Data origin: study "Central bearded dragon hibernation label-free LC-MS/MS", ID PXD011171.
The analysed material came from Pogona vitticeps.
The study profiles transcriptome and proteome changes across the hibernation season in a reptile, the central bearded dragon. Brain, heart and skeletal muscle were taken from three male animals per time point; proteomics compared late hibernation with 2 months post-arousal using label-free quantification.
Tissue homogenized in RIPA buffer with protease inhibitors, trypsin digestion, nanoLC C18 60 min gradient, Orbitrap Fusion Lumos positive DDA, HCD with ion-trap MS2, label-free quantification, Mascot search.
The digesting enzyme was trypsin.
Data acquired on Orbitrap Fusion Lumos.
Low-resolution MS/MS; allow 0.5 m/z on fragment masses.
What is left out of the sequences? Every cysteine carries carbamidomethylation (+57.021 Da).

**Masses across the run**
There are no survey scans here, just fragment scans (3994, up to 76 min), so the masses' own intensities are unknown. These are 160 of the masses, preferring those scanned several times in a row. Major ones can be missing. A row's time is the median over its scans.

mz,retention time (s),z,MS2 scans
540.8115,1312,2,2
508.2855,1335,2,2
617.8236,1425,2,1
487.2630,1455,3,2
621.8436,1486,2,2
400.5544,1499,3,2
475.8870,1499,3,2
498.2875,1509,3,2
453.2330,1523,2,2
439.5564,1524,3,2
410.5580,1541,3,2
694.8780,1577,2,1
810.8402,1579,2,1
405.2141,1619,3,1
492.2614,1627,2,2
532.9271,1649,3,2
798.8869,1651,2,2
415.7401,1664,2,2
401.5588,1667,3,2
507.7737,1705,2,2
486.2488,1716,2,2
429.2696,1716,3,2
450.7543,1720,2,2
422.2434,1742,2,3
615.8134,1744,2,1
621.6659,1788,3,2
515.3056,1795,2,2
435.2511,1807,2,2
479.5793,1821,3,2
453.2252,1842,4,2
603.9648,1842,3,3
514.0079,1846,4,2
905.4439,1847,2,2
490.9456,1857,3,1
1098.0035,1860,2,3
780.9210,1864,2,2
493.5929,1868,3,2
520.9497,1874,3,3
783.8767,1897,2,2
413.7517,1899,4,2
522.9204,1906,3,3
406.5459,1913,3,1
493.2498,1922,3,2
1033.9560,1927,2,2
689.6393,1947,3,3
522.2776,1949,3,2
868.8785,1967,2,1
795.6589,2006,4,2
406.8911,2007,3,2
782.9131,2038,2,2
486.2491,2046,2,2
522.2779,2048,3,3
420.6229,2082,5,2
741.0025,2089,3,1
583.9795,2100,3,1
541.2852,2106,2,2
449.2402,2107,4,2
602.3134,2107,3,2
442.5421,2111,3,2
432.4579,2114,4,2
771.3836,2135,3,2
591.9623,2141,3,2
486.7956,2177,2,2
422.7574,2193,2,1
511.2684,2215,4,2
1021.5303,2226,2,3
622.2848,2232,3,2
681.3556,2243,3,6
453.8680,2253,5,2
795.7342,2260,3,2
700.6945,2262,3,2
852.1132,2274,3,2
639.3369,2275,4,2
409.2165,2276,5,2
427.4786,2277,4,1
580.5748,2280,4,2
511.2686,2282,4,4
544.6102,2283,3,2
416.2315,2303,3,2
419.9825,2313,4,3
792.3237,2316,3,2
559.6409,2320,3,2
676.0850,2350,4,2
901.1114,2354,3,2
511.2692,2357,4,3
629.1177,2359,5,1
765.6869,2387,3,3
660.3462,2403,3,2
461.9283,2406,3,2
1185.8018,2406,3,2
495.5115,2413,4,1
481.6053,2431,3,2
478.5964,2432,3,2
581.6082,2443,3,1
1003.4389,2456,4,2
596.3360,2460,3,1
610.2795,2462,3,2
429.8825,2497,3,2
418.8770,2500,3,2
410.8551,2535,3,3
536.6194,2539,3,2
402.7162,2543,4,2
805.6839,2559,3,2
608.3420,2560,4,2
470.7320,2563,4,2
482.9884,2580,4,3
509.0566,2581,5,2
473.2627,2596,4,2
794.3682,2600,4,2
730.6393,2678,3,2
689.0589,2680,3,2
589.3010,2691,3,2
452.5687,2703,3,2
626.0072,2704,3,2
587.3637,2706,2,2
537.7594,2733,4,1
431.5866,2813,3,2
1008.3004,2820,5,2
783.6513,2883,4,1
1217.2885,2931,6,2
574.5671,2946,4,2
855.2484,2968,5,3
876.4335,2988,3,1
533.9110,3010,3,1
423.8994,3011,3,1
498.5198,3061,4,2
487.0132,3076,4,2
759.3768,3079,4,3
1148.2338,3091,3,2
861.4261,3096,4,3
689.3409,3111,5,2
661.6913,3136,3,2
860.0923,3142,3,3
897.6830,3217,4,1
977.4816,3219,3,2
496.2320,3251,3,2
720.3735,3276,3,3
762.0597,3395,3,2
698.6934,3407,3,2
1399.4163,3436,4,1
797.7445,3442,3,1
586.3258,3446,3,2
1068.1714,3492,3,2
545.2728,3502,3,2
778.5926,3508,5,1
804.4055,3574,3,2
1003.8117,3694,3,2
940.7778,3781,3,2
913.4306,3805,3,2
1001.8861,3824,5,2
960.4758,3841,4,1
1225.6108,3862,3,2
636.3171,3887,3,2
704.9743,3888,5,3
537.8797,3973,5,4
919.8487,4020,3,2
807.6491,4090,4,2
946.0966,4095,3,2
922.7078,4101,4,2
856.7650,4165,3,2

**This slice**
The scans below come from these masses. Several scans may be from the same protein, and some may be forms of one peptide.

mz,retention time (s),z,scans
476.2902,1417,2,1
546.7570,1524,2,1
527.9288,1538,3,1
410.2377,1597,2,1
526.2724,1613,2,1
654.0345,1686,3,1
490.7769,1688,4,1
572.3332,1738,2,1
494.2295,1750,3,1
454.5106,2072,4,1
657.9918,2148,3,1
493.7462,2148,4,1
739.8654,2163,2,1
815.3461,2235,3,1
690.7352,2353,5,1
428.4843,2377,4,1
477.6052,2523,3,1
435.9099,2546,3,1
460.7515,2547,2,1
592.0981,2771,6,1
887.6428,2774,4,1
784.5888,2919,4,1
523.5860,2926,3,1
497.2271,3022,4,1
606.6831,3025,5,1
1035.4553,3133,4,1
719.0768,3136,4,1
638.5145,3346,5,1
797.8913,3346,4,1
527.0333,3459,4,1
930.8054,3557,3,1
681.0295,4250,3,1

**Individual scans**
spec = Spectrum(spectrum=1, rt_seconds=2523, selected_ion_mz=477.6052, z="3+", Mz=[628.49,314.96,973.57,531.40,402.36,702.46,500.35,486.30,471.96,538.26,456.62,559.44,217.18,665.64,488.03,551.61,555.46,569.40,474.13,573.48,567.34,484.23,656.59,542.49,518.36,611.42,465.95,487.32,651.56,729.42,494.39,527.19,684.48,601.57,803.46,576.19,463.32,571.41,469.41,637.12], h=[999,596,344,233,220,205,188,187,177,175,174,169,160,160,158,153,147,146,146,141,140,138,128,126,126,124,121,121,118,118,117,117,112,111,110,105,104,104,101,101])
Labelled peaks:
y3 +VRK 402.36
y4 +E 531.40
y5 +P 628.49
y5^2 314.96
y6 +T 729.42
y8 +PF 973.57
y9^2 +K 551.61
y11^2 +DL 665.64
b2 +TD 217.18
b5 +LKP 555.46
b6 +F 702.46
b7 +T 803.46
y5-NH3 611.42
y9-H2O^2 542.49
y11-H2O^2 656.59
b6-H2O 684.48
p-H2O^3 471.96
Leading candidate: TDLKPFTPEVRK
Confidence: 0.99
Source protein: Microtubule-associated protein 1A isoform X1 (MAP1A, A0ABM5EWX5)

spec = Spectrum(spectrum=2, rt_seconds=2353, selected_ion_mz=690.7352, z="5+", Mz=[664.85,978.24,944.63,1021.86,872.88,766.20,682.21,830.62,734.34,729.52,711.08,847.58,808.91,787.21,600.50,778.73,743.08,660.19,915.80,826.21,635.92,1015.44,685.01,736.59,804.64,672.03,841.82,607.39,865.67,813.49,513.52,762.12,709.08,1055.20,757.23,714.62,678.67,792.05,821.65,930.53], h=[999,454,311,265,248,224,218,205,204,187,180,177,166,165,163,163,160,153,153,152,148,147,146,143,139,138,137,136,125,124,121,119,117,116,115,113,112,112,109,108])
Labelled peaks:
y4 513.52
y5 +S 600.50
y6 +E 729.52
y7 +T 830.62
y25^3 944.63
y26^3 +T 978.24
y7-NH3 813.49
Leading candidate: LSSTETSQSQSSHEEFRQEPVGSTTESPIRK
Confidence: 0.90
Source protein: Connector enhancer of kinase suppressor of ras 2 isoform X1 (CNKSR2, A0A6J0T8E1)

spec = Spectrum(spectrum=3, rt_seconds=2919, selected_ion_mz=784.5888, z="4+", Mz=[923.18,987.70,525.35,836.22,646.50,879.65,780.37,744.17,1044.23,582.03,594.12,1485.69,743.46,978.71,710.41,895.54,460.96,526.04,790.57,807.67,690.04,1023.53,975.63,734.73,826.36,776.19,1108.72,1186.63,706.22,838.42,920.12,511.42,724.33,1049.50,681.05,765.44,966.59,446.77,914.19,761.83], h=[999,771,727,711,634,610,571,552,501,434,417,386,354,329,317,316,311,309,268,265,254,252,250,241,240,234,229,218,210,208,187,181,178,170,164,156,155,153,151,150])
Labelled peaks:
y5 710.41
y6 +K 838.42
y7 +Q 966.59
y8 +G 1023.53
y9 +Y 1186.63
y9^2 594.12
y12 +PSD 1485.69
y12^2 743.46
y14^2 +GA 807.67
y15^2 +G 836.22
y16^2 +S 879.65
y17^2 +S 923.18
y18^2 +E 987.70
y19^2 +L 1044.23
y20^2 +E 1108.72
b9^2 460.96
b10 +E 1049.50
b10^2 525.35
b11^2 +L 582.03
b12^2 +E 646.50
b13^2 +S 690.04
b15^2 +SG 761.83
b16^2 +G 790.57
b20^2 975.63
y17-H2O^2 914.19
b8-H2O 765.44
b14-H2O^2 or b22^3 724.33
p-H2O^4 780.37
Leading candidate: AEDHGDASHELESSGGAPSDYGQKFLCDR
Confidence: 0.99
Source protein: Microtubule-associated protein 1A isoform X1 (MAP1A, A0ABM5EWX5)

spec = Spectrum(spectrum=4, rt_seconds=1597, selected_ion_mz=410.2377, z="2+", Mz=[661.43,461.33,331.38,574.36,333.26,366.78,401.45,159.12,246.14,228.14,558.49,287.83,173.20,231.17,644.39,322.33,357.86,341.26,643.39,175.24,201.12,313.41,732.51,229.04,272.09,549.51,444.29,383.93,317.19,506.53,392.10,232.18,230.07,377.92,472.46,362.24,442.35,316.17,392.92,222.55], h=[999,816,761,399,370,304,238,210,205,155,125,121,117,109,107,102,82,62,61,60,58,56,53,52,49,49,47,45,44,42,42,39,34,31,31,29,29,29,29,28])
Labelled peaks:
y1 +R 175.24
y2 +G 232.18
y3 +T 333.26
y4 +K 461.33
y4^2 231.17
y5 +L 574.36
y5^2 287.83
y6 +S 661.43
y6^2 331.38
y7 +A 732.51
y7^2 366.78
b2 +SA 159.12
b3 +S 246.14
y3-NH3 316.17
y4-NH3 444.29
y6-H2O 643.39
y6-NH3 644.39
y6-H2O^2 322.33
y7-H2O^2 357.86
b3-H2O 228.14
b4-H2O 341.26
p-H2O^2 401.45
Leading candidate: SASLKTGR
Confidence: 0.99
Source protein: Microtubule-associated protein 1A isoform X1 (MAP1A, A0ABM5EWX5)

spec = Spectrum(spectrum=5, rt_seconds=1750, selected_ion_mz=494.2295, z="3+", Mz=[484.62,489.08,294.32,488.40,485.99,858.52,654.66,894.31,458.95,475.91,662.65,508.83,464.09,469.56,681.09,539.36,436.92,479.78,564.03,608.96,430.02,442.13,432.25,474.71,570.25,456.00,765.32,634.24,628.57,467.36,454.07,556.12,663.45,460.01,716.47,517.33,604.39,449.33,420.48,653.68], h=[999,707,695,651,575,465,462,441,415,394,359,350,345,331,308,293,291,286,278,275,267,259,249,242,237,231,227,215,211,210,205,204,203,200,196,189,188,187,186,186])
Labelled peaks:
y5^2 294.32
y6 +E 716.47
y8^2 +TM 474.71
y9^2 +E 539.36
b5 634.24
b6 +M 765.32
b7 +E 894.31
b11^2 653.68
y5-NH3 570.25
p-H2O^3 488.40
Leading candidate: SCRETMEQGARR
Confidence: 0.99
Source protein: Prickle-like protein 2 isoform X1 (PRICKLE2, A0A6J0UNF3)

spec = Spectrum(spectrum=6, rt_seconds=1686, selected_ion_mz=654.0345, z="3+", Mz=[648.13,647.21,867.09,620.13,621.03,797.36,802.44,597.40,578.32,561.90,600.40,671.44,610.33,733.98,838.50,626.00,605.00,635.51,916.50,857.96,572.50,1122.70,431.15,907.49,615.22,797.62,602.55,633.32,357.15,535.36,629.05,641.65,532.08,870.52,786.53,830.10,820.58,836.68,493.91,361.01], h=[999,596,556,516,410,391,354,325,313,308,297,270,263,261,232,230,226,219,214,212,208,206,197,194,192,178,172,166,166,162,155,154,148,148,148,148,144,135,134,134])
Labelled peaks:
y6 671.44
y10 1122.70
y10^2 561.90
y11^2 +K 626.00
y13^2 +SE 733.98
y14^2 +H 802.44
y15^2 +E 867.09
y15^3 578.32
b3 +VKE 357.15
b7 838.50
b16^2 907.49
b10-H2O^2 or y15-H2O^3 572.50
p-H2O^3 648.13
Leading candidate: VKEHSEKPPEKPVKAEK
Confidence: 0.90
Source protein: Microtubule-associated protein 1A isoform X1 (MAP1A, A0ABM5EWX5)

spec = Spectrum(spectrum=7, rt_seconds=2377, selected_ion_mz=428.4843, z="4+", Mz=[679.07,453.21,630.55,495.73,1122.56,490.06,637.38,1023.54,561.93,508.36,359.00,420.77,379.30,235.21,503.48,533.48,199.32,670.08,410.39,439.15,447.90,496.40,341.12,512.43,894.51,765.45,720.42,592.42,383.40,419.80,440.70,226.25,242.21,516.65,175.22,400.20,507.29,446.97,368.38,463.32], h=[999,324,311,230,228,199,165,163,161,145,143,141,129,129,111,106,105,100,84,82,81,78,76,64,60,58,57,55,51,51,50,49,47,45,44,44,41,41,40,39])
Labelled peaks:
y1 +R 175.22
y3 +GF 379.30
y4 +E 508.36
y5 +E 637.38
y6 +K 765.45
y6^2 383.40
y7 +E 894.51
y7^2 447.90
y8 +E 1023.54
y8^2 512.43
y9 +V 1122.56
y9^2 561.93
y10^2 +H 630.55
y10^3 420.77
y11^2 +P 679.07
y11^3 453.21
y12^3 +K 495.73
y13^3 +L 533.48
b9^3 359.00
y8-H2O^2 503.48
y11-H2O^2 670.08
a2 199.32
Leading candidate: LLKPHVEEKEEGFR
Confidence: 0.99
Source protein: Microtubule-associated protein 1A isoform X1 (MAP1A, A0ABM5EWX5)

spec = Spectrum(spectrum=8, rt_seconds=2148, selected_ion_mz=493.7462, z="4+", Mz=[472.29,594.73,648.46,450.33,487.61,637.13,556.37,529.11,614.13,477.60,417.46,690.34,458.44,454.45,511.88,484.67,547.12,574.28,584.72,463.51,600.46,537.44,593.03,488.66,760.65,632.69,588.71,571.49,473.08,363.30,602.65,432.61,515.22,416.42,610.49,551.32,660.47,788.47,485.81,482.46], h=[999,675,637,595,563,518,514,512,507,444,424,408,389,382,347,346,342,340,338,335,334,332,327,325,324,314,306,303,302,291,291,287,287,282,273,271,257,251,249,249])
Labelled peaks:
y5 660.47
y6 +Q 788.47
b8^2 472.29
b9^2 +L 529.11
b10^2 +Q 593.03
y8^2 or y4-NH3 515.22
Leading candidate: HEARFSSQLQQQQQEK
Confidence: 0.90
Source protein: Microtubule-associated protein 1A isoform X1 (MAP1A, A0ABM5EWX5)

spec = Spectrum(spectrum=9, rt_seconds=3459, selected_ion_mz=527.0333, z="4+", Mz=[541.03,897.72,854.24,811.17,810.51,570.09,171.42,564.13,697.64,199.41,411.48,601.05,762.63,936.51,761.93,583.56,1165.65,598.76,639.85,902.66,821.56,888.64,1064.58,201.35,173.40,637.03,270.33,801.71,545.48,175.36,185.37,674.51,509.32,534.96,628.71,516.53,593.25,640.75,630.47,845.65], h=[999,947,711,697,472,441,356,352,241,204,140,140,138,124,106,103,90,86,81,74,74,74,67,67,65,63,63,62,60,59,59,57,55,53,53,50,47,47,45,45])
Labelled peaks:
y1 +R 175.36
y4 +ELK 545.48
y5 +E 674.51
y6 +F 821.56
y6^2 411.48
y7 +D 936.51
y8 +K 1064.58
y9 +T 1165.65
y9^2 583.56
y10^2 +L 639.85
y11^2 +D 697.64
y12^2 +E 761.93
y13^2 +P 810.51
y13^3 541.03
y14^2 +S 854.24
y14^3 570.09
y15^2 +S 897.72
y15^3 598.76
y13-H2O^2 801.71
y15-H2O^2 888.64
Leading candidate: VVLSSPEDLTKDFEELKR
Confidence: 0.99
Source protein: Microtubule-associated protein 1A isoform X1 (MAP1A, A0ABM5EWX5)

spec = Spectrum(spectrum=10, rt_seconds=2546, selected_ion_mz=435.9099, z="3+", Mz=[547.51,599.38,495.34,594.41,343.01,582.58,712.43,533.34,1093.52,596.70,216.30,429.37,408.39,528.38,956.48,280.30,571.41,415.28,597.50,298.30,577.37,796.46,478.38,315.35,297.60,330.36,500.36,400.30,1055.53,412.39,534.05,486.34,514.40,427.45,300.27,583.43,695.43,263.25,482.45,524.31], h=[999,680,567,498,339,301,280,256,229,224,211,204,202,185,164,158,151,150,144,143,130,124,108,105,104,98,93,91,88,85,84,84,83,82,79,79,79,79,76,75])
Labelled peaks:
y2 +NF 280.30
y3 +K 408.39
y4 +S 495.34
y5 +V 594.41
y11^2 596.70
b4 427.45
b6 +DG 599.38
b6^2 300.27
b7 +I 712.43
b10^3 +VSK 343.01
y2-NH3 263.25
y4-NH3 478.38
y5-NH3 577.37
b5-H2O 524.31
b7-NH3 695.43
Leading candidate: LAKNDGIVSKNF
Confidence: 0.99
Source protein: 40S ribosomal protein S21 (RPS21, A0A6J0USW5)

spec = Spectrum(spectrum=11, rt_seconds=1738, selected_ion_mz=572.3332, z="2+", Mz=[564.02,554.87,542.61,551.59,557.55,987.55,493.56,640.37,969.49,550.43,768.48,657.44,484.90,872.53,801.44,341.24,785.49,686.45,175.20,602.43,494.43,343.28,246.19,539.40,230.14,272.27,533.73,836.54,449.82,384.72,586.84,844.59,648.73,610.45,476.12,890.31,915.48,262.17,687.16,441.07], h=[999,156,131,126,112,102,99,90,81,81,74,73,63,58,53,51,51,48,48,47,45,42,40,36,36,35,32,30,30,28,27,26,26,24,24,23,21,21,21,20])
Against scan 4, this peptide measures about 324.19 Da heavier. Recurring here: that scan's b3 and y1. Moved by the same mass, divided by the ion's charge: scan 4's y3 to 657.44 (y6 here), y4 to 785.49 (y7 here), y5^2 to 449.82 (y8^2 here), y6^2 to 493.56 (y9^2 here).
Labelled peaks:
y1 +R 175.20
y2 +P 272.27
y3 +A 343.28
y6 +TGR 657.44
y7 +K 785.49
y8^2 +L 449.82
y9^2 +S 493.56
b3 +SAS 246.19
b8 801.44
b9 +A 872.53
b10 +P 969.49
y5-NH3 539.40
y6-NH3 640.37
y7-NH3 768.48
b4-H2O 341.24
a9 844.59
Leading candidate: SASLKTGRAPR
Confidence: 0.99
Source protein: Microtubule-associated protein 1A isoform X1 (MAP1A, A0ABM5EWX5)

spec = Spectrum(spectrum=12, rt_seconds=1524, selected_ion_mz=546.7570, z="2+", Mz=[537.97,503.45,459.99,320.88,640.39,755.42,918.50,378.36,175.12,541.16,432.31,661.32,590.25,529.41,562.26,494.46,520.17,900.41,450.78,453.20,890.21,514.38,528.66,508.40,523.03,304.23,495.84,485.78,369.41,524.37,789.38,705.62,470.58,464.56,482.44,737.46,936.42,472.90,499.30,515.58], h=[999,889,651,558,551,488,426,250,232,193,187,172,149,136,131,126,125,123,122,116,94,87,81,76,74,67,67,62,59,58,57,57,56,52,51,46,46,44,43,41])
Labelled peaks:
y2 +ER 304.23
y3 +K 432.31
y5 +HA 640.39
y5^2 320.88
y6 +D 755.42
y6^2 378.36
y7 +Y 918.50
b4 453.20
b5 +H 590.25
b6 +A 661.32
b7 +K 789.38
y6-H2O 737.46
y6-H2O^2 369.41
y8-H2O^2 494.46
b8-H2O 900.41
a5 562.26
b2 or y1 175.12
y7-H2O^2 or b8-H2O^2 450.78
y7^2 or b8^2 459.99
y4 or y8^2 503.45
p-H2O^2 537.97
Leading candidate: SSYDHAKER
Confidence: 0.99
Source protein: Microtubule-associated protein 1A isoform X1 (MAP1A, A0ABM5EWX5)

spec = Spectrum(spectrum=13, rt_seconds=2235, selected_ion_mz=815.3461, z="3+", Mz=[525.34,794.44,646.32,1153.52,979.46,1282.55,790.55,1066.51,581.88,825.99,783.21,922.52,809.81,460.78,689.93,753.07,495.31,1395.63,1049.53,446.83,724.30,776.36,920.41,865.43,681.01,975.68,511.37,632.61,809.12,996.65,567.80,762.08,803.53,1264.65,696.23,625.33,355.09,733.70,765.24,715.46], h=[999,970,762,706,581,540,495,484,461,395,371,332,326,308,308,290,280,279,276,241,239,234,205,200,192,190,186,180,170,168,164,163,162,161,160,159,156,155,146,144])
Against scan 3, this peptide measures about 691.31 Da lighter. The peaks in common include scan 3's b9^2, b10^2, b11^2, b12^2, b13^2, b15^2, b16^2 and b20^2. Moved by the same mass: that scan's y9 to 495.31 (y4 here), y12 to 794.44 (y7 here).
Labelled peaks:
y4 495.31
y7 +PSD 794.44
y8 +A 865.43
y9 +G 922.52
y10 +G 979.46
y11 +S 1066.51
y12 +S 1153.52
y13 +E 1282.55
y14 +L 1395.63
y20^2 996.65
b6 625.33
b7 +A 696.23
b8 +S 783.21
b9 +H 920.41
b9^2 460.78
b10^2 +E 525.34
b11^2 +L 581.88
b12^2 +E 646.32
b13^2 +S 689.93
b14^2 +S 733.70
b15^2 +G 762.08
b16^2 +G 790.55
b17^2 +A 825.99
b20^2 +PSD 975.68
y7-H2O 776.36
b8-H2O 765.24
b13-H2O^2 681.01
b15-H2O^2 753.07
b14-H2O^2 or b22^3 724.30
b10 or y11-NH3 1049.53
Leading candidate: AEDHGDASHELESSGGAPSDYGQK
Confidence: 0.99
Source protein: Microtubule-associated protein 1A isoform X1 (MAP1A, A0ABM5EWX5)

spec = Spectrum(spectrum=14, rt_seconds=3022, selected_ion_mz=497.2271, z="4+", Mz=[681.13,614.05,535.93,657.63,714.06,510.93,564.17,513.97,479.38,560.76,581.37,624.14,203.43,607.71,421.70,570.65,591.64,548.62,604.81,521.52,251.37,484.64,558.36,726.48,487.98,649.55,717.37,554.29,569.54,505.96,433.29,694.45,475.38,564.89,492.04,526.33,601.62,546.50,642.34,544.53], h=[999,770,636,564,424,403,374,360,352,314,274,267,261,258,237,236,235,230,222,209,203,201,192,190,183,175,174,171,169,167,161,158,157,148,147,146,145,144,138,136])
Labelled peaks:
y4 479.38
y6 +SK 694.45
y9^2 +MDF 544.53
y11^2 +PE 657.63
y12^3 +H 484.64
y15^3 +MEQ 614.05
Leading candidate: FMEQHPEMDFSKAKFN
Confidence: 0.99
Source protein: Nuclear migration protein nudC (NUDC, A0A6J0SGC2)

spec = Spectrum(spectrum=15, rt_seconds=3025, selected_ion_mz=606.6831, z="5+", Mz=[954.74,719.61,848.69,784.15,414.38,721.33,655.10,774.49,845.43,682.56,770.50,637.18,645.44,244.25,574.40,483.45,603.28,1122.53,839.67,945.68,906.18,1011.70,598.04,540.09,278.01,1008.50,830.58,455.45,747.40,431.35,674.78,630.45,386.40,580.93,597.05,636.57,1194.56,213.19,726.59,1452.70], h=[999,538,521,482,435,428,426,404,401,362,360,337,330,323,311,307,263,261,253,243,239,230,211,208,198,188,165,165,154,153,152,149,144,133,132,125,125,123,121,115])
Labelled peaks:
y2 +PK 244.25
y8^2 483.45
y9^2 +I 540.09
y11^2 +DD 655.10
y12^2 +E 719.61
y13^2 +E 784.15
y14^2 +E 848.69
y16^2 +PD 954.74
y17^2 +N 1011.70
y17^3 674.78
b4 414.38
b5 +C 574.40
b6 +A 645.44
b7 +E 774.49
b8 +A 845.43
b9 +Y 1008.50
b10 +N 1122.53
y14-H2O^2 839.67
y16-H2O^2 945.68
a4 386.40
y15^2 or y23^3 906.18
p-H2O^5 603.28
Leading candidate: RASVCAEAYNPDEEEDDIESRVIHPK
Confidence: 0.99
Source protein: cAMP-dependent protein kinase type II-beta regulatory subunit (PRKAR2B, A0A6J0V755)

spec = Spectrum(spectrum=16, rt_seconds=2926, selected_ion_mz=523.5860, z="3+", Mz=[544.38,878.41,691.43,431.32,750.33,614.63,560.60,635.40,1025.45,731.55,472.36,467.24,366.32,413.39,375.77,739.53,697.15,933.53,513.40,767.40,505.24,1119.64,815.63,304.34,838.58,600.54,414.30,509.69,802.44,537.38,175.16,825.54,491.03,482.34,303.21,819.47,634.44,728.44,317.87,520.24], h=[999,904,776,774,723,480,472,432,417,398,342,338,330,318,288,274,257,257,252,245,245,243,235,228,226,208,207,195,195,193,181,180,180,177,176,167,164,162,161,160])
Labelled peaks:
y1 +R 175.16
y2 +Q 303.21
y3 +Q 431.32
y4 +L 544.38
y5 +F 691.43
y6 +Q 819.47
b4 472.36
b5 +Y 635.40
b6 +D 750.33
b6^2 375.77
b7 +Q 878.41
b8 +F 1025.45
b8^2 513.40
y6-NH3 802.44
Leading candidate: AREDYDQFLQQR
Confidence: 0.99
Source protein: Prickle-like protein 2 isoform X1 (PRICKLE2, A0A6J0UNF3)

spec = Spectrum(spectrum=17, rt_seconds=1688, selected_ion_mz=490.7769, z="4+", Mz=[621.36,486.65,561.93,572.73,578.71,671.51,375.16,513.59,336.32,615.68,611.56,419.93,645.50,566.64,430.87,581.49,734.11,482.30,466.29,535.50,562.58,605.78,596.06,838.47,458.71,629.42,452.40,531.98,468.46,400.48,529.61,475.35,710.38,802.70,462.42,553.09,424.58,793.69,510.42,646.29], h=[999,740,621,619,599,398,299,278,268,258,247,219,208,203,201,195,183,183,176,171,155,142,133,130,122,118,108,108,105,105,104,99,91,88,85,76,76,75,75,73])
Same neutral mass as scan 6, at another charge and at about the same time. The peaks in common include that scan's b7, y6, y10^2, y13^2, y14^2 and y15^3.
Labelled peaks:
y4 475.35
y6 +PV 671.51
y6^2 336.32
y7^2 +K 400.48
y9^2 +PE 513.59
y10^2 +P 561.93
y10^3 375.16
y13^2 +SEK 734.11
y14^2 +H 802.70
y15^3 +E 578.71
y16^3 +K 621.36
b6 710.38
b7 +K 838.47
b7^2 419.93
b8^2 +P 468.46
b11^2 +PEK 645.50
y10-H2O^2 553.09
y14-H2O^2 793.69
b10^2 or b5 581.49
p-H2O^4 486.65
Leading candidate: VKEHSEKPPEKPVKAEK
Confidence: 0.99
Source protein: Microtubule-associated protein 1A isoform X1 (MAP1A, A0ABM5EWX5)

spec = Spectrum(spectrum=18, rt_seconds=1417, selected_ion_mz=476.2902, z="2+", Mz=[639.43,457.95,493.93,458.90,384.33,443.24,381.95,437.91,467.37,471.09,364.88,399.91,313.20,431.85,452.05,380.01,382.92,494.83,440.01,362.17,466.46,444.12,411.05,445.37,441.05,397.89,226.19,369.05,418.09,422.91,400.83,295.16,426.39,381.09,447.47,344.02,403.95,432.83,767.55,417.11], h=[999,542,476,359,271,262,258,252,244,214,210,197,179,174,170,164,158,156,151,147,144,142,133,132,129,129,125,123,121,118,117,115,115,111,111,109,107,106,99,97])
Labelled peaks:
y6 639.43
y7 +K 767.55
y7^2 384.33
b3 +SPK 313.20
b3-H2O 295.16
p-H2O^2 467.37
Leading candidate: SPKPAPAKR
Confidence: 0.98
Source protein: Microtubule-associated protein 1A isoform X1 (MAP1A, A0ABM5EWX5)

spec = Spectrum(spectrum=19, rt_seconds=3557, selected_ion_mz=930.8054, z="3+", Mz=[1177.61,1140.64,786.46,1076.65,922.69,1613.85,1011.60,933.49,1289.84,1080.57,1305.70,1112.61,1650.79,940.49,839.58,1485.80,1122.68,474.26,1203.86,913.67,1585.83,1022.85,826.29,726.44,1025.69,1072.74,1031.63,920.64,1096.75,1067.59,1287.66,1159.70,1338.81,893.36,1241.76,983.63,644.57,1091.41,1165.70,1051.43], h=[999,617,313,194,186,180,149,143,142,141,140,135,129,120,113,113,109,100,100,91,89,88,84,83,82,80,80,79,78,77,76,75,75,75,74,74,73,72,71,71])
Labelled peaks:
y8 786.46
y9 +F 933.49
y10 +F 1080.57
y11 +P 1177.61
y12 +Q 1305.70
y15 +PTF 1650.79
y15^2 826.29
b7 726.44
b8 +L 839.58
b9 +T 940.49
b10 +A 1011.60
b11 +E 1140.64
b13 +PT 1338.81
b14 +F 1485.80
b15 +Q 1613.85
b19^2 1051.43
y11-H2O 1159.70
y12-H2O 1287.66
b11-H2O 1122.68
b17-H2O^2 920.64
a10 983.63
a11 1112.61
a15 1585.83
Leading candidate: QGRPSSLLTAEPTFQPFFPNAGQGSR
Confidence: 0.90
Source protein: Microtubule-associated protein 1A isoform X1 (MAP1A, A0ABM5EWX5)

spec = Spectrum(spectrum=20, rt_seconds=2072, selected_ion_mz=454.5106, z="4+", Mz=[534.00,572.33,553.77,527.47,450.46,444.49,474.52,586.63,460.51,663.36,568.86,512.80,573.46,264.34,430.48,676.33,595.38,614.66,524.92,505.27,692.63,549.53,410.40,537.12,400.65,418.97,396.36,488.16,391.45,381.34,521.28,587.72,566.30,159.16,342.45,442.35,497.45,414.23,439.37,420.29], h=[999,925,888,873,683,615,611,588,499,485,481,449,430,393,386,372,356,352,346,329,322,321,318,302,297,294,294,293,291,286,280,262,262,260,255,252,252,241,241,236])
Labelled peaks:
y3^2 +AVK 159.16
y5 +PL 527.47
y8^2 +SPK 420.29
y12^3 418.97
y13^2 +E 692.63
y15^3 +SK 534.00
b7^2 381.34
b4-H2O 414.23
y4 or b12^3 430.48
Leading candidate: TDSKESLKSSPKPLAVK
Confidence: 0.99
Source protein: Microtubule-associated protein 1A isoform X1 (MAP1A, A0ABM5EWX5)

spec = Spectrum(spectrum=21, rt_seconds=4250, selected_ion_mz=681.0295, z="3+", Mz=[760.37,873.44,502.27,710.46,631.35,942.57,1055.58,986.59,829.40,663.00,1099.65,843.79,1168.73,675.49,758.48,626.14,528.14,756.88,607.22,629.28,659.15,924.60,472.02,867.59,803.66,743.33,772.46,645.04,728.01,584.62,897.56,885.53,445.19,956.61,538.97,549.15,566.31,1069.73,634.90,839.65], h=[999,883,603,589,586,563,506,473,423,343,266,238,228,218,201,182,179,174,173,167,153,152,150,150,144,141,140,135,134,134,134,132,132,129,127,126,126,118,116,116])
Labelled peaks:
y4 445.19
y5 +G 502.27
y6 +E 631.35
y7 +E 760.37
y8 +L 873.44
y9 +L 986.59
y10 +L 1099.65
y11^2 +L 607.22
b7 629.28
b8 +E 758.48
b9 +A 829.40
b10 +L 942.57
b10^2 472.02
b11 +L 1055.58
b12 +L 1168.73
y7-NH3 743.33
Leading candidate: VAMGAAQEALLLLEEGAAQR
Confidence: 0.99
Source protein: Microtubule-associated protein 1A isoform X1 (MAP1A, A0ABM5EWX5)

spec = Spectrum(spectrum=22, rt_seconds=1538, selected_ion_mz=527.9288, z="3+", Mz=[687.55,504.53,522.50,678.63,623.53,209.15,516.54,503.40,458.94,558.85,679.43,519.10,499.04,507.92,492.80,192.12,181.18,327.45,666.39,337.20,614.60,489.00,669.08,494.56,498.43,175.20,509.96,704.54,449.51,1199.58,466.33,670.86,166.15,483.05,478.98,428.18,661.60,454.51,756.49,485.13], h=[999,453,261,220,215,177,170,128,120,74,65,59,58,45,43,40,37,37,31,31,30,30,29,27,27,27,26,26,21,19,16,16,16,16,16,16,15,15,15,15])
Labelled peaks:
y1 +R 175.20
y4 +KAE 503.40
y9^2 558.85
y10^2 +E 623.53
y11^2 +Q 687.55
y12^3 +H 504.53
b2 +AH 209.15
b3 +Q 337.20
b4 +E 466.33
b6 +AE 666.39
b12^2 704.54
y11-H2O^2 678.63
a2 181.18
y7^2 or y11^3 458.94
Leading candidate: AHQEAEQREKAER
Confidence: 0.99
Source protein: Nuclear migration protein nudC (NUDC, A0A6J0SGC2)

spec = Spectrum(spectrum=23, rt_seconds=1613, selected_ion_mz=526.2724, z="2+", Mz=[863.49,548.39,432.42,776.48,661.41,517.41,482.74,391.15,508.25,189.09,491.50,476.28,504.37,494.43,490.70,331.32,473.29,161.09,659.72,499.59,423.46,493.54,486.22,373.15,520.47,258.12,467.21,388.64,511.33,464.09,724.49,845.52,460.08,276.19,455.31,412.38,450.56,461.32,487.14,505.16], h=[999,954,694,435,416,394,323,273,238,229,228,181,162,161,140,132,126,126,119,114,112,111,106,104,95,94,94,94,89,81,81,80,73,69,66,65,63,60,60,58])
Labelled peaks:
y5 548.39
y6 +I 661.41
y6^2 331.32
y7 +D 776.48
y8 +S 863.49
y8^2 432.42
y9^2 +T 482.74
b2 +ST 189.09
b4 +SD 391.15
b5 +I 504.37
y4-H2O 473.29
y8-H2O 845.52
y8-H2O^2 423.46
b3-H2O 258.12
b4-H2O 373.15
b5-H2O 486.22
a2 161.09
a5 476.28
p-H2O^2 517.41
Leading candidate: STSDIGSKTR
Confidence: 0.99
Source protein: UPF0606 protein KIAA1549L homolog isoform X1 (KIAA1549L, A0ABM5F935)

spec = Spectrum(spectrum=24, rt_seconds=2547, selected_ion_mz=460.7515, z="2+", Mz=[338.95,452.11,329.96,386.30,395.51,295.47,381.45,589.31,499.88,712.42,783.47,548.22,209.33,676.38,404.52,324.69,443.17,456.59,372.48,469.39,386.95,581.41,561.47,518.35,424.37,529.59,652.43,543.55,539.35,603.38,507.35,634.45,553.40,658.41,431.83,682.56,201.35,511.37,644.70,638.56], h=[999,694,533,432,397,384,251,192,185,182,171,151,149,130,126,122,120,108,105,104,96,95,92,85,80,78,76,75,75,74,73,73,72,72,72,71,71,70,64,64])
Labelled peaks:
y4 469.39
y7 +SGV 712.42
y8 +A 783.47
b6 589.31
b6^2 295.47
b7 +S 676.38
b7^2 338.95
b8^2 +L 395.51
b7-H2O 658.41
p-H2O^2 452.11
Leading candidate: HASGVHSLL
Confidence: 0.99
Source protein: Coiled-coil-helix-coiled-coil-helix domain-containing protein 10, mitochondrial (CHCHD10, A0A6J0SCS1)

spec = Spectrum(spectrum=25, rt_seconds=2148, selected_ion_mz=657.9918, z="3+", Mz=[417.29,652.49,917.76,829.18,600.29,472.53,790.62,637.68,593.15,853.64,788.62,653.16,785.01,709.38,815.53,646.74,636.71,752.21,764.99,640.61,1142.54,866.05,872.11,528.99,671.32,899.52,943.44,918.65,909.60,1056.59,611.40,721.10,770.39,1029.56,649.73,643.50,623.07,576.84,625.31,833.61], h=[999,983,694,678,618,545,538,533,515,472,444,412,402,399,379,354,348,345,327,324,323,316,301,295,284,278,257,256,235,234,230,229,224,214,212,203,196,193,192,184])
The same neutral mass as scan 8, in a different charge state and at about the same time. The peaks in common include that scan's b8^2, b9^2, b10^2 and y6.
Labelled peaks:
y6 788.62
y8 +LQ 1029.56
y10^2 +SQ 623.07
y14^2 853.64
y15^2 +E 917.76
b7 815.53
b8 +Q 943.44
b8^2 472.53
b9 +L 1056.59
b9^2 528.99
b10^2 +Q 593.15
b12^2 +QQ 721.10
b13^2 +Q 785.01
y6-H2O 770.39
y7-NH3 899.52
Leading candidate: HEARFSSQLQQQQQEK
Confidence: 0.99
Source protein: Microtubule-associated protein 1A isoform X1 (MAP1A, A0ABM5EWX5)

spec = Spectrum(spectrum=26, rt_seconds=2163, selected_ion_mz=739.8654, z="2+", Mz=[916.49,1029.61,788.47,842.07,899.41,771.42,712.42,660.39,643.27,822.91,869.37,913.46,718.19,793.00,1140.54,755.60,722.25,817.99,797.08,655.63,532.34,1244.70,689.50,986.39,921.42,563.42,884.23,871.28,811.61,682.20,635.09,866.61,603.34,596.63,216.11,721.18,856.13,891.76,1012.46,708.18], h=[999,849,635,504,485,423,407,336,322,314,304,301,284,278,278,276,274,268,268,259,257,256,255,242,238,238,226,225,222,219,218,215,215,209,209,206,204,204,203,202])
Relative to scan 25, this peptide measures about 493.24 Da lighter. Shared peaks include that scan's y6 and y8. Shifted by that mass: that scan's b9 to 563.42 (b5 here).
Labelled peaks:
y4 532.34
y5 +Q 660.39
y6 +Q 788.47
y7 +Q 916.49
y8 +L 1029.61
y10 +SQ 1244.70
b5 563.42
y6-NH3 771.42
y9-NH3 1140.54
Leading candidate: FSSQLQQQQQEK
Confidence: 0.99
Source protein: Microtubule-associated protein 1A isoform X1 (MAP1A, A0ABM5EWX5)

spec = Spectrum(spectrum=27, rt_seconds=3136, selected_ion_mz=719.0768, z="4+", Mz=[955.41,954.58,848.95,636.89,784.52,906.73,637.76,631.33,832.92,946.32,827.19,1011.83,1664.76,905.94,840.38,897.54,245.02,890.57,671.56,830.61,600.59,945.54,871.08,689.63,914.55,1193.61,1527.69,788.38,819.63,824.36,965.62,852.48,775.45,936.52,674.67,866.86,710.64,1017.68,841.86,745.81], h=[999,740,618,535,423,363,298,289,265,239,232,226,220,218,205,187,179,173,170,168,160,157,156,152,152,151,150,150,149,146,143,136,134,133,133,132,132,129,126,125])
Against scan 15, this peptide measures about 156.10 Da lighter. Shared peaks include scan 15's y16^2, y17^2 and y17^3. Moved by the same mass: that scan's b9 to 852.48 (b8 here).
Labelled peaks:
y8 965.62
y10 +DI 1193.61
y16^2 954.58
y16^3 636.89
y17^2 +N 1011.83
y17^3 674.67
b8 852.48
a8 824.36
y21^3 or y7-NH3 819.63
y15^2 or y23^3 905.94
Leading candidate: ASVCAEAYNPDEEEDDIESRVIHPK
Confidence: 0.90
Source protein: cAMP-dependent protein kinase type II-beta regulatory subunit (PRKAR2B, A0A6J0V755)

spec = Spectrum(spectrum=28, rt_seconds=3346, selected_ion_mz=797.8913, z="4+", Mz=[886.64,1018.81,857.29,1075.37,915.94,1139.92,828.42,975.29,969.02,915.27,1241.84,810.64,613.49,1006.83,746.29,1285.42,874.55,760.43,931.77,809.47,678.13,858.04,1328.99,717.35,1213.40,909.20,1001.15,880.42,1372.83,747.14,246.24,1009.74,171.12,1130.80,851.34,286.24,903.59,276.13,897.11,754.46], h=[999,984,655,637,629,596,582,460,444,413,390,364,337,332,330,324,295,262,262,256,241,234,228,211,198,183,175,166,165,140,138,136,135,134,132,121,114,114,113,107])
Labelled peaks:
y2 +AR 246.24
y10^2 613.49
y11^2 +E 678.13
y13^2 +KH 810.64
y15^2 +LE 931.77
y16^2 +S 975.29
y17^2 +S 1018.81
y18^2 +L 1075.37
y18^3 717.35
y19^2 +E 1139.92
y19^3 760.43
y20^2 +F 1213.40
y20^3 809.47
y21^2 +G 1241.84
y21^3 828.42
y22^2 +S 1285.42
y22^3 857.29
y23^2 +S 1328.99
y24^3 +S 915.27
y26^3 +DC 1006.83
b2 +GL 171.12
b3 +D 286.24
y17-H2O^2 1009.74
b8-H2O or y12^2 746.29
b17-H2O^2 or y24-H2O^3 909.20
y26-H2O^3 or y26-NH3^3 1001.15
y19-H2O^2 or b21^2 1130.80
Leading candidate: GLDCSSSGFELSSLEKHEPSILFRHEAR
Confidence: 0.99
Source protein: Microtubule-associated protein 1A isoform X1 (MAP1A, A0ABM5EWX5)

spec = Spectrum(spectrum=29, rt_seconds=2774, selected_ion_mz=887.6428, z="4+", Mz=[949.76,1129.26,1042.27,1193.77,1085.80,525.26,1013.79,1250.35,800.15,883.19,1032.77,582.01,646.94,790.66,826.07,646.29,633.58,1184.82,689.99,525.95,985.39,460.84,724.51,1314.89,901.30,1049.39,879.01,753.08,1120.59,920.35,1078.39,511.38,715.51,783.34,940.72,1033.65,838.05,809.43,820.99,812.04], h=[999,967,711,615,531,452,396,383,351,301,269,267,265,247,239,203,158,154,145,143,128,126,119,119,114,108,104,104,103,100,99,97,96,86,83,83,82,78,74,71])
Against scan 3, the neutral mass is about 412.22 Da heavier. Recurring here: scan 3's b9^2, b10, b10^2, b11^2, b12^2 and b16^2. Moved by the same mass, divided by the ion's charge: that scan's y9^2 to 800.15 (y12^2 here), y15^2 to 1042.27 (y18^2 here), y17^2 to 1129.26 (y20^2 here), y18^2 to 1193.77 (y21^2 here), y19^2 to 1250.35 (y22^2 here).
Labelled peaks:
y12^2 800.15
y16^2 985.39
y18^2 +GG 1042.27
y20^2 +SS 1129.26
y21^2 +E 1193.77
y22^2 +L 1250.35
y23^2 +E 1314.89
y29^3 1078.39
b8 783.34
b9 +H 920.35
b9^2 460.84
b10 +E 1049.39
b10^2 525.26
b11^2 +L 582.01
b12^2 +E 646.29
b16^2 790.66
b17^2 +A 826.07
b24^3 809.43
b13^2 or y10^2 689.99
y20^3 or b15-H2O^2 753.08
b27^3 or y15^2 949.76
y17^2 or y27^3 1013.79
y19^2 or b22^2 1085.80
p-H2O^4 883.19
Leading candidate: AEDHGDASHELESSGGAPSDYGQKFLCDRQQR
Confidence: 0.99
Source protein: Microtubule-associated protein 1A isoform X1 (MAP1A, A0ABM5EWX5)

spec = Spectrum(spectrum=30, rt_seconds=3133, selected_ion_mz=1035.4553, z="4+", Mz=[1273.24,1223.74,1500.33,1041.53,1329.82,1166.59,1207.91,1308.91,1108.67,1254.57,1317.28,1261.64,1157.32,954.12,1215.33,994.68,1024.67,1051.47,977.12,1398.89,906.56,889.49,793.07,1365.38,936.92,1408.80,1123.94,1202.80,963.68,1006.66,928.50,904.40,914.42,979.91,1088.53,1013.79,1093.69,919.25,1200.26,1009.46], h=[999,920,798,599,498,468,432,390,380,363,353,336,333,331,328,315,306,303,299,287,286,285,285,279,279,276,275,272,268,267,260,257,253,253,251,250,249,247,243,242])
Labelled peaks:
y9 1041.53
y32^3 1254.57
b16^2 919.25
b26^2 1500.33
Leading candidate: SGSFIQECREDYYSGGRLPSQESYSDVSNQSFSESR
Confidence: 0.60
Source protein: Prickle-like protein 2 isoform X1 (PRICKLE2, A0A6J0UNF3), if the peptide is right

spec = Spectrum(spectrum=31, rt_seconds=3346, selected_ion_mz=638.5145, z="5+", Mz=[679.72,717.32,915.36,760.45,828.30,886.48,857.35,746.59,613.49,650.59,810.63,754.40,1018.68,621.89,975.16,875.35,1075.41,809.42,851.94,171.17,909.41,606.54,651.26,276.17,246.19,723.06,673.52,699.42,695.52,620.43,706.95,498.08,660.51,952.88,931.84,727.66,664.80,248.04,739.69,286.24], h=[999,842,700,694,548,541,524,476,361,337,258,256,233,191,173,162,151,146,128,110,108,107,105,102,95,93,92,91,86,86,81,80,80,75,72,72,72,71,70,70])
The same neutral mass as scan 28, at another charge and at about the same time. Recurring here: scan 28's y17^2, y18^2, y18^3, y19^3, y20^3, y21^3, y22^3 and y24^3.
Labelled peaks:
y2 +AR 246.19
y10^2 613.49
y12^2 +HE 746.59
y13^2 +K 810.63
y14^2 +E 875.35
y15^2 +L 931.84
y16^2 +S 975.16
y16^3 650.59
y17^2 +S 1018.68
y17^3 679.72
y18^2 +L 1075.41
y18^3 717.32
y19^3 +E 760.45
y20^3 +F 809.42
y21^3 +G 828.30
y22^3 +S 857.35
y23^3 +S 886.48
y24^3 +S 915.36
b2 +GL 171.17
b3 +D 286.24
b6 +CSS 620.43
y5-NH3 651.26
Leading candidate: GLDCSSSGFELSSLEKHEPSILFRHEAR
Confidence: 0.99
Source protein: Microtubule-associated protein 1A isoform X1 (MAP1A, A0ABM5EWX5)

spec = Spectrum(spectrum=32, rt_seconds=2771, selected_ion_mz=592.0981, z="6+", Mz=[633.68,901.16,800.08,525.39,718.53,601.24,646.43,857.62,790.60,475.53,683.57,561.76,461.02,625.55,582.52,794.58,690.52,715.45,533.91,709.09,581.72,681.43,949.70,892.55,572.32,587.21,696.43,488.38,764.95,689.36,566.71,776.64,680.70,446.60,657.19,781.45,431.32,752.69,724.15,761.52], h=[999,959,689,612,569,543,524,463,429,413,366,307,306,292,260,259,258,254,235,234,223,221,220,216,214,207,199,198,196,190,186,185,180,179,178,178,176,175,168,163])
Same neutral mass as scan 29, at another charge and at about the same time. The peaks in common include that scan's b9^2, b10^2, b11^2, b12^2, b16^2 and y12^2.
Labelled peaks:
y3 +QQR 431.32
y4 +R 587.21
y7^2 +LCD 488.38
y8^2 +F 561.76
y12^2 800.08
y13^2 +D 857.62
y14^2 +S 901.16
y16^3 +AP 657.19
b7 696.43
b9^2 +SH 461.02
b10^2 +E 525.39
b11^2 +L 581.72
b12^2 +E 646.43
b16^2 790.60
b16-H2O^2 781.45
y15^2 or b27^3 949.70
Leading candidate: AEDHGDASHELESSGGAPSDYGQKFLCDRQQR
Confidence: 0.99
Source protein: Microtubule-associated protein 1A isoform X1 (MAP1A, A0ABM5EWX5)

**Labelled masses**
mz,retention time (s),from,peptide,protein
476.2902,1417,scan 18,SPKPAPAKR,MAP1A
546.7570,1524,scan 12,SSYDHAKER,MAP1A
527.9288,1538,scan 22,AHQEAEQREKAER,NUDC
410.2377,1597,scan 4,SASLKTGR,MAP1A
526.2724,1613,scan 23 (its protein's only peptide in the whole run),STSDIGSKTR,UPF0606 protein KIAA1549L homolog isoform X1 (A0ABM5F935) (rests on one peptide)
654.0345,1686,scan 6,VKEHSEKPPEKPVKAEK,MAP1A
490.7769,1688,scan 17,VKEHSEKPPEKPVKAEK,MAP1A
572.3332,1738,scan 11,SASLKTGRAPR,MAP1A
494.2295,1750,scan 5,SCRETMEQGARR,PRICKLE2
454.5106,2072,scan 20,TDSKESLKSSPKPLAVK,MAP1A
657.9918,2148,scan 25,HEARFSSQLQQQQQEK,MAP1A
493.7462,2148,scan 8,HEARFSSQLQQQQQEK,MAP1A
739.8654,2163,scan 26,FSSQLQQQQQEK,MAP1A
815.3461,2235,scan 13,AEDHGDASHELESSGGAPSDYGQK,MAP1A
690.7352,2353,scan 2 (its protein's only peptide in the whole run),LSSTETSQSQSSHEEFRQEPVGSTTESPIRK,CNKSR2 (rests on one peptide)
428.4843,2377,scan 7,LLKPHVEEKEEGFR,MAP1A
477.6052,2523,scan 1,TDLKPFTPEVRK,MAP1A
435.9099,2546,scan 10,LAKNDGIVSKNF,RPS21
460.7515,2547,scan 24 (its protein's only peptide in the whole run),HASGVHSLL,CHCHD10 (rests on one peptide)
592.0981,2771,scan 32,AEDHGDASHELESSGGAPSDYGQKFLCDRQQR,MAP1A
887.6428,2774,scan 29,AEDHGDASHELESSGGAPSDYGQKFLCDRQQR,MAP1A
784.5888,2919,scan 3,AEDHGDASHELESSGGAPSDYGQKFLCDR,MAP1A
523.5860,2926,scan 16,AREDYDQFLQQR,PRICKLE2
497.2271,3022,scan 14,FMEQHPEMDFSKAKFN,NUDC
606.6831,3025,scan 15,RASVCAEAYNPDEEEDDIESRVIHPK,PRKAR2B
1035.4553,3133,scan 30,SGSFIQECREDYYSGGRLPSQESYSDVSNQSFSESR (uncertain),"PRICKLE2, if the peptide is right"
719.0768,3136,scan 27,ASVCAEAYNPDEEEDDIESRVIHPK,PRKAR2B
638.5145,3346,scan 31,GLDCSSSGFELSSLEKHEPSILFRHEAR,MAP1A
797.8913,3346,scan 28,GLDCSSSGFELSSLEKHEPSILFRHEAR,MAP1A
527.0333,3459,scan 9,VVLSSPEDLTKDFEELKR,MAP1A
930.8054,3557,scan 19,QGRPSSLLTAEPTFQPFFPNAGQGSR,MAP1A
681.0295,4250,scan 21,VAMGAAQEALLLLEEGAAQR,MAP1A

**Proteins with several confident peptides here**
- Scans 1, 3, 4, 6, 7, 8, 9, 11, 12, 13, 17, 18, 19, 20, 21, 25, 26, 28, 29, 31 and 32: 17 peptides of Microtubule-associated protein 1A isoform X1 (MAP1A, A0ABM5EWX5). These scans cover residues 536-552, 573-589, 673-684, 737-754, 1223-1242, 1476-1484, 2082-2092, 2395-2434, 2666-2723, 2923-2931 and 2934-2947 of its 3096 residues.
- Scans 5 and 16: 2 peptides of Prickle-like protein 2 isoform X1 (PRICKLE2, A0A6J0UNF3). These scans cover residues 771-794 of its 896 residues. Scan 30 may belong here too.
- Scans 14 and 22: 2 peptides of Nuclear migration protein nudC (NUDC, A0A6J0SGC2). These scans cover residues 80-92 and 326-341 of its 341 residues.
- Scans 15 and 27: 2 peptides of cAMP-dependent protein kinase type II-beta regulatory subunit (PRKAR2B, A0A6J0V755). These scans cover residues 146-171 of its 452 residues.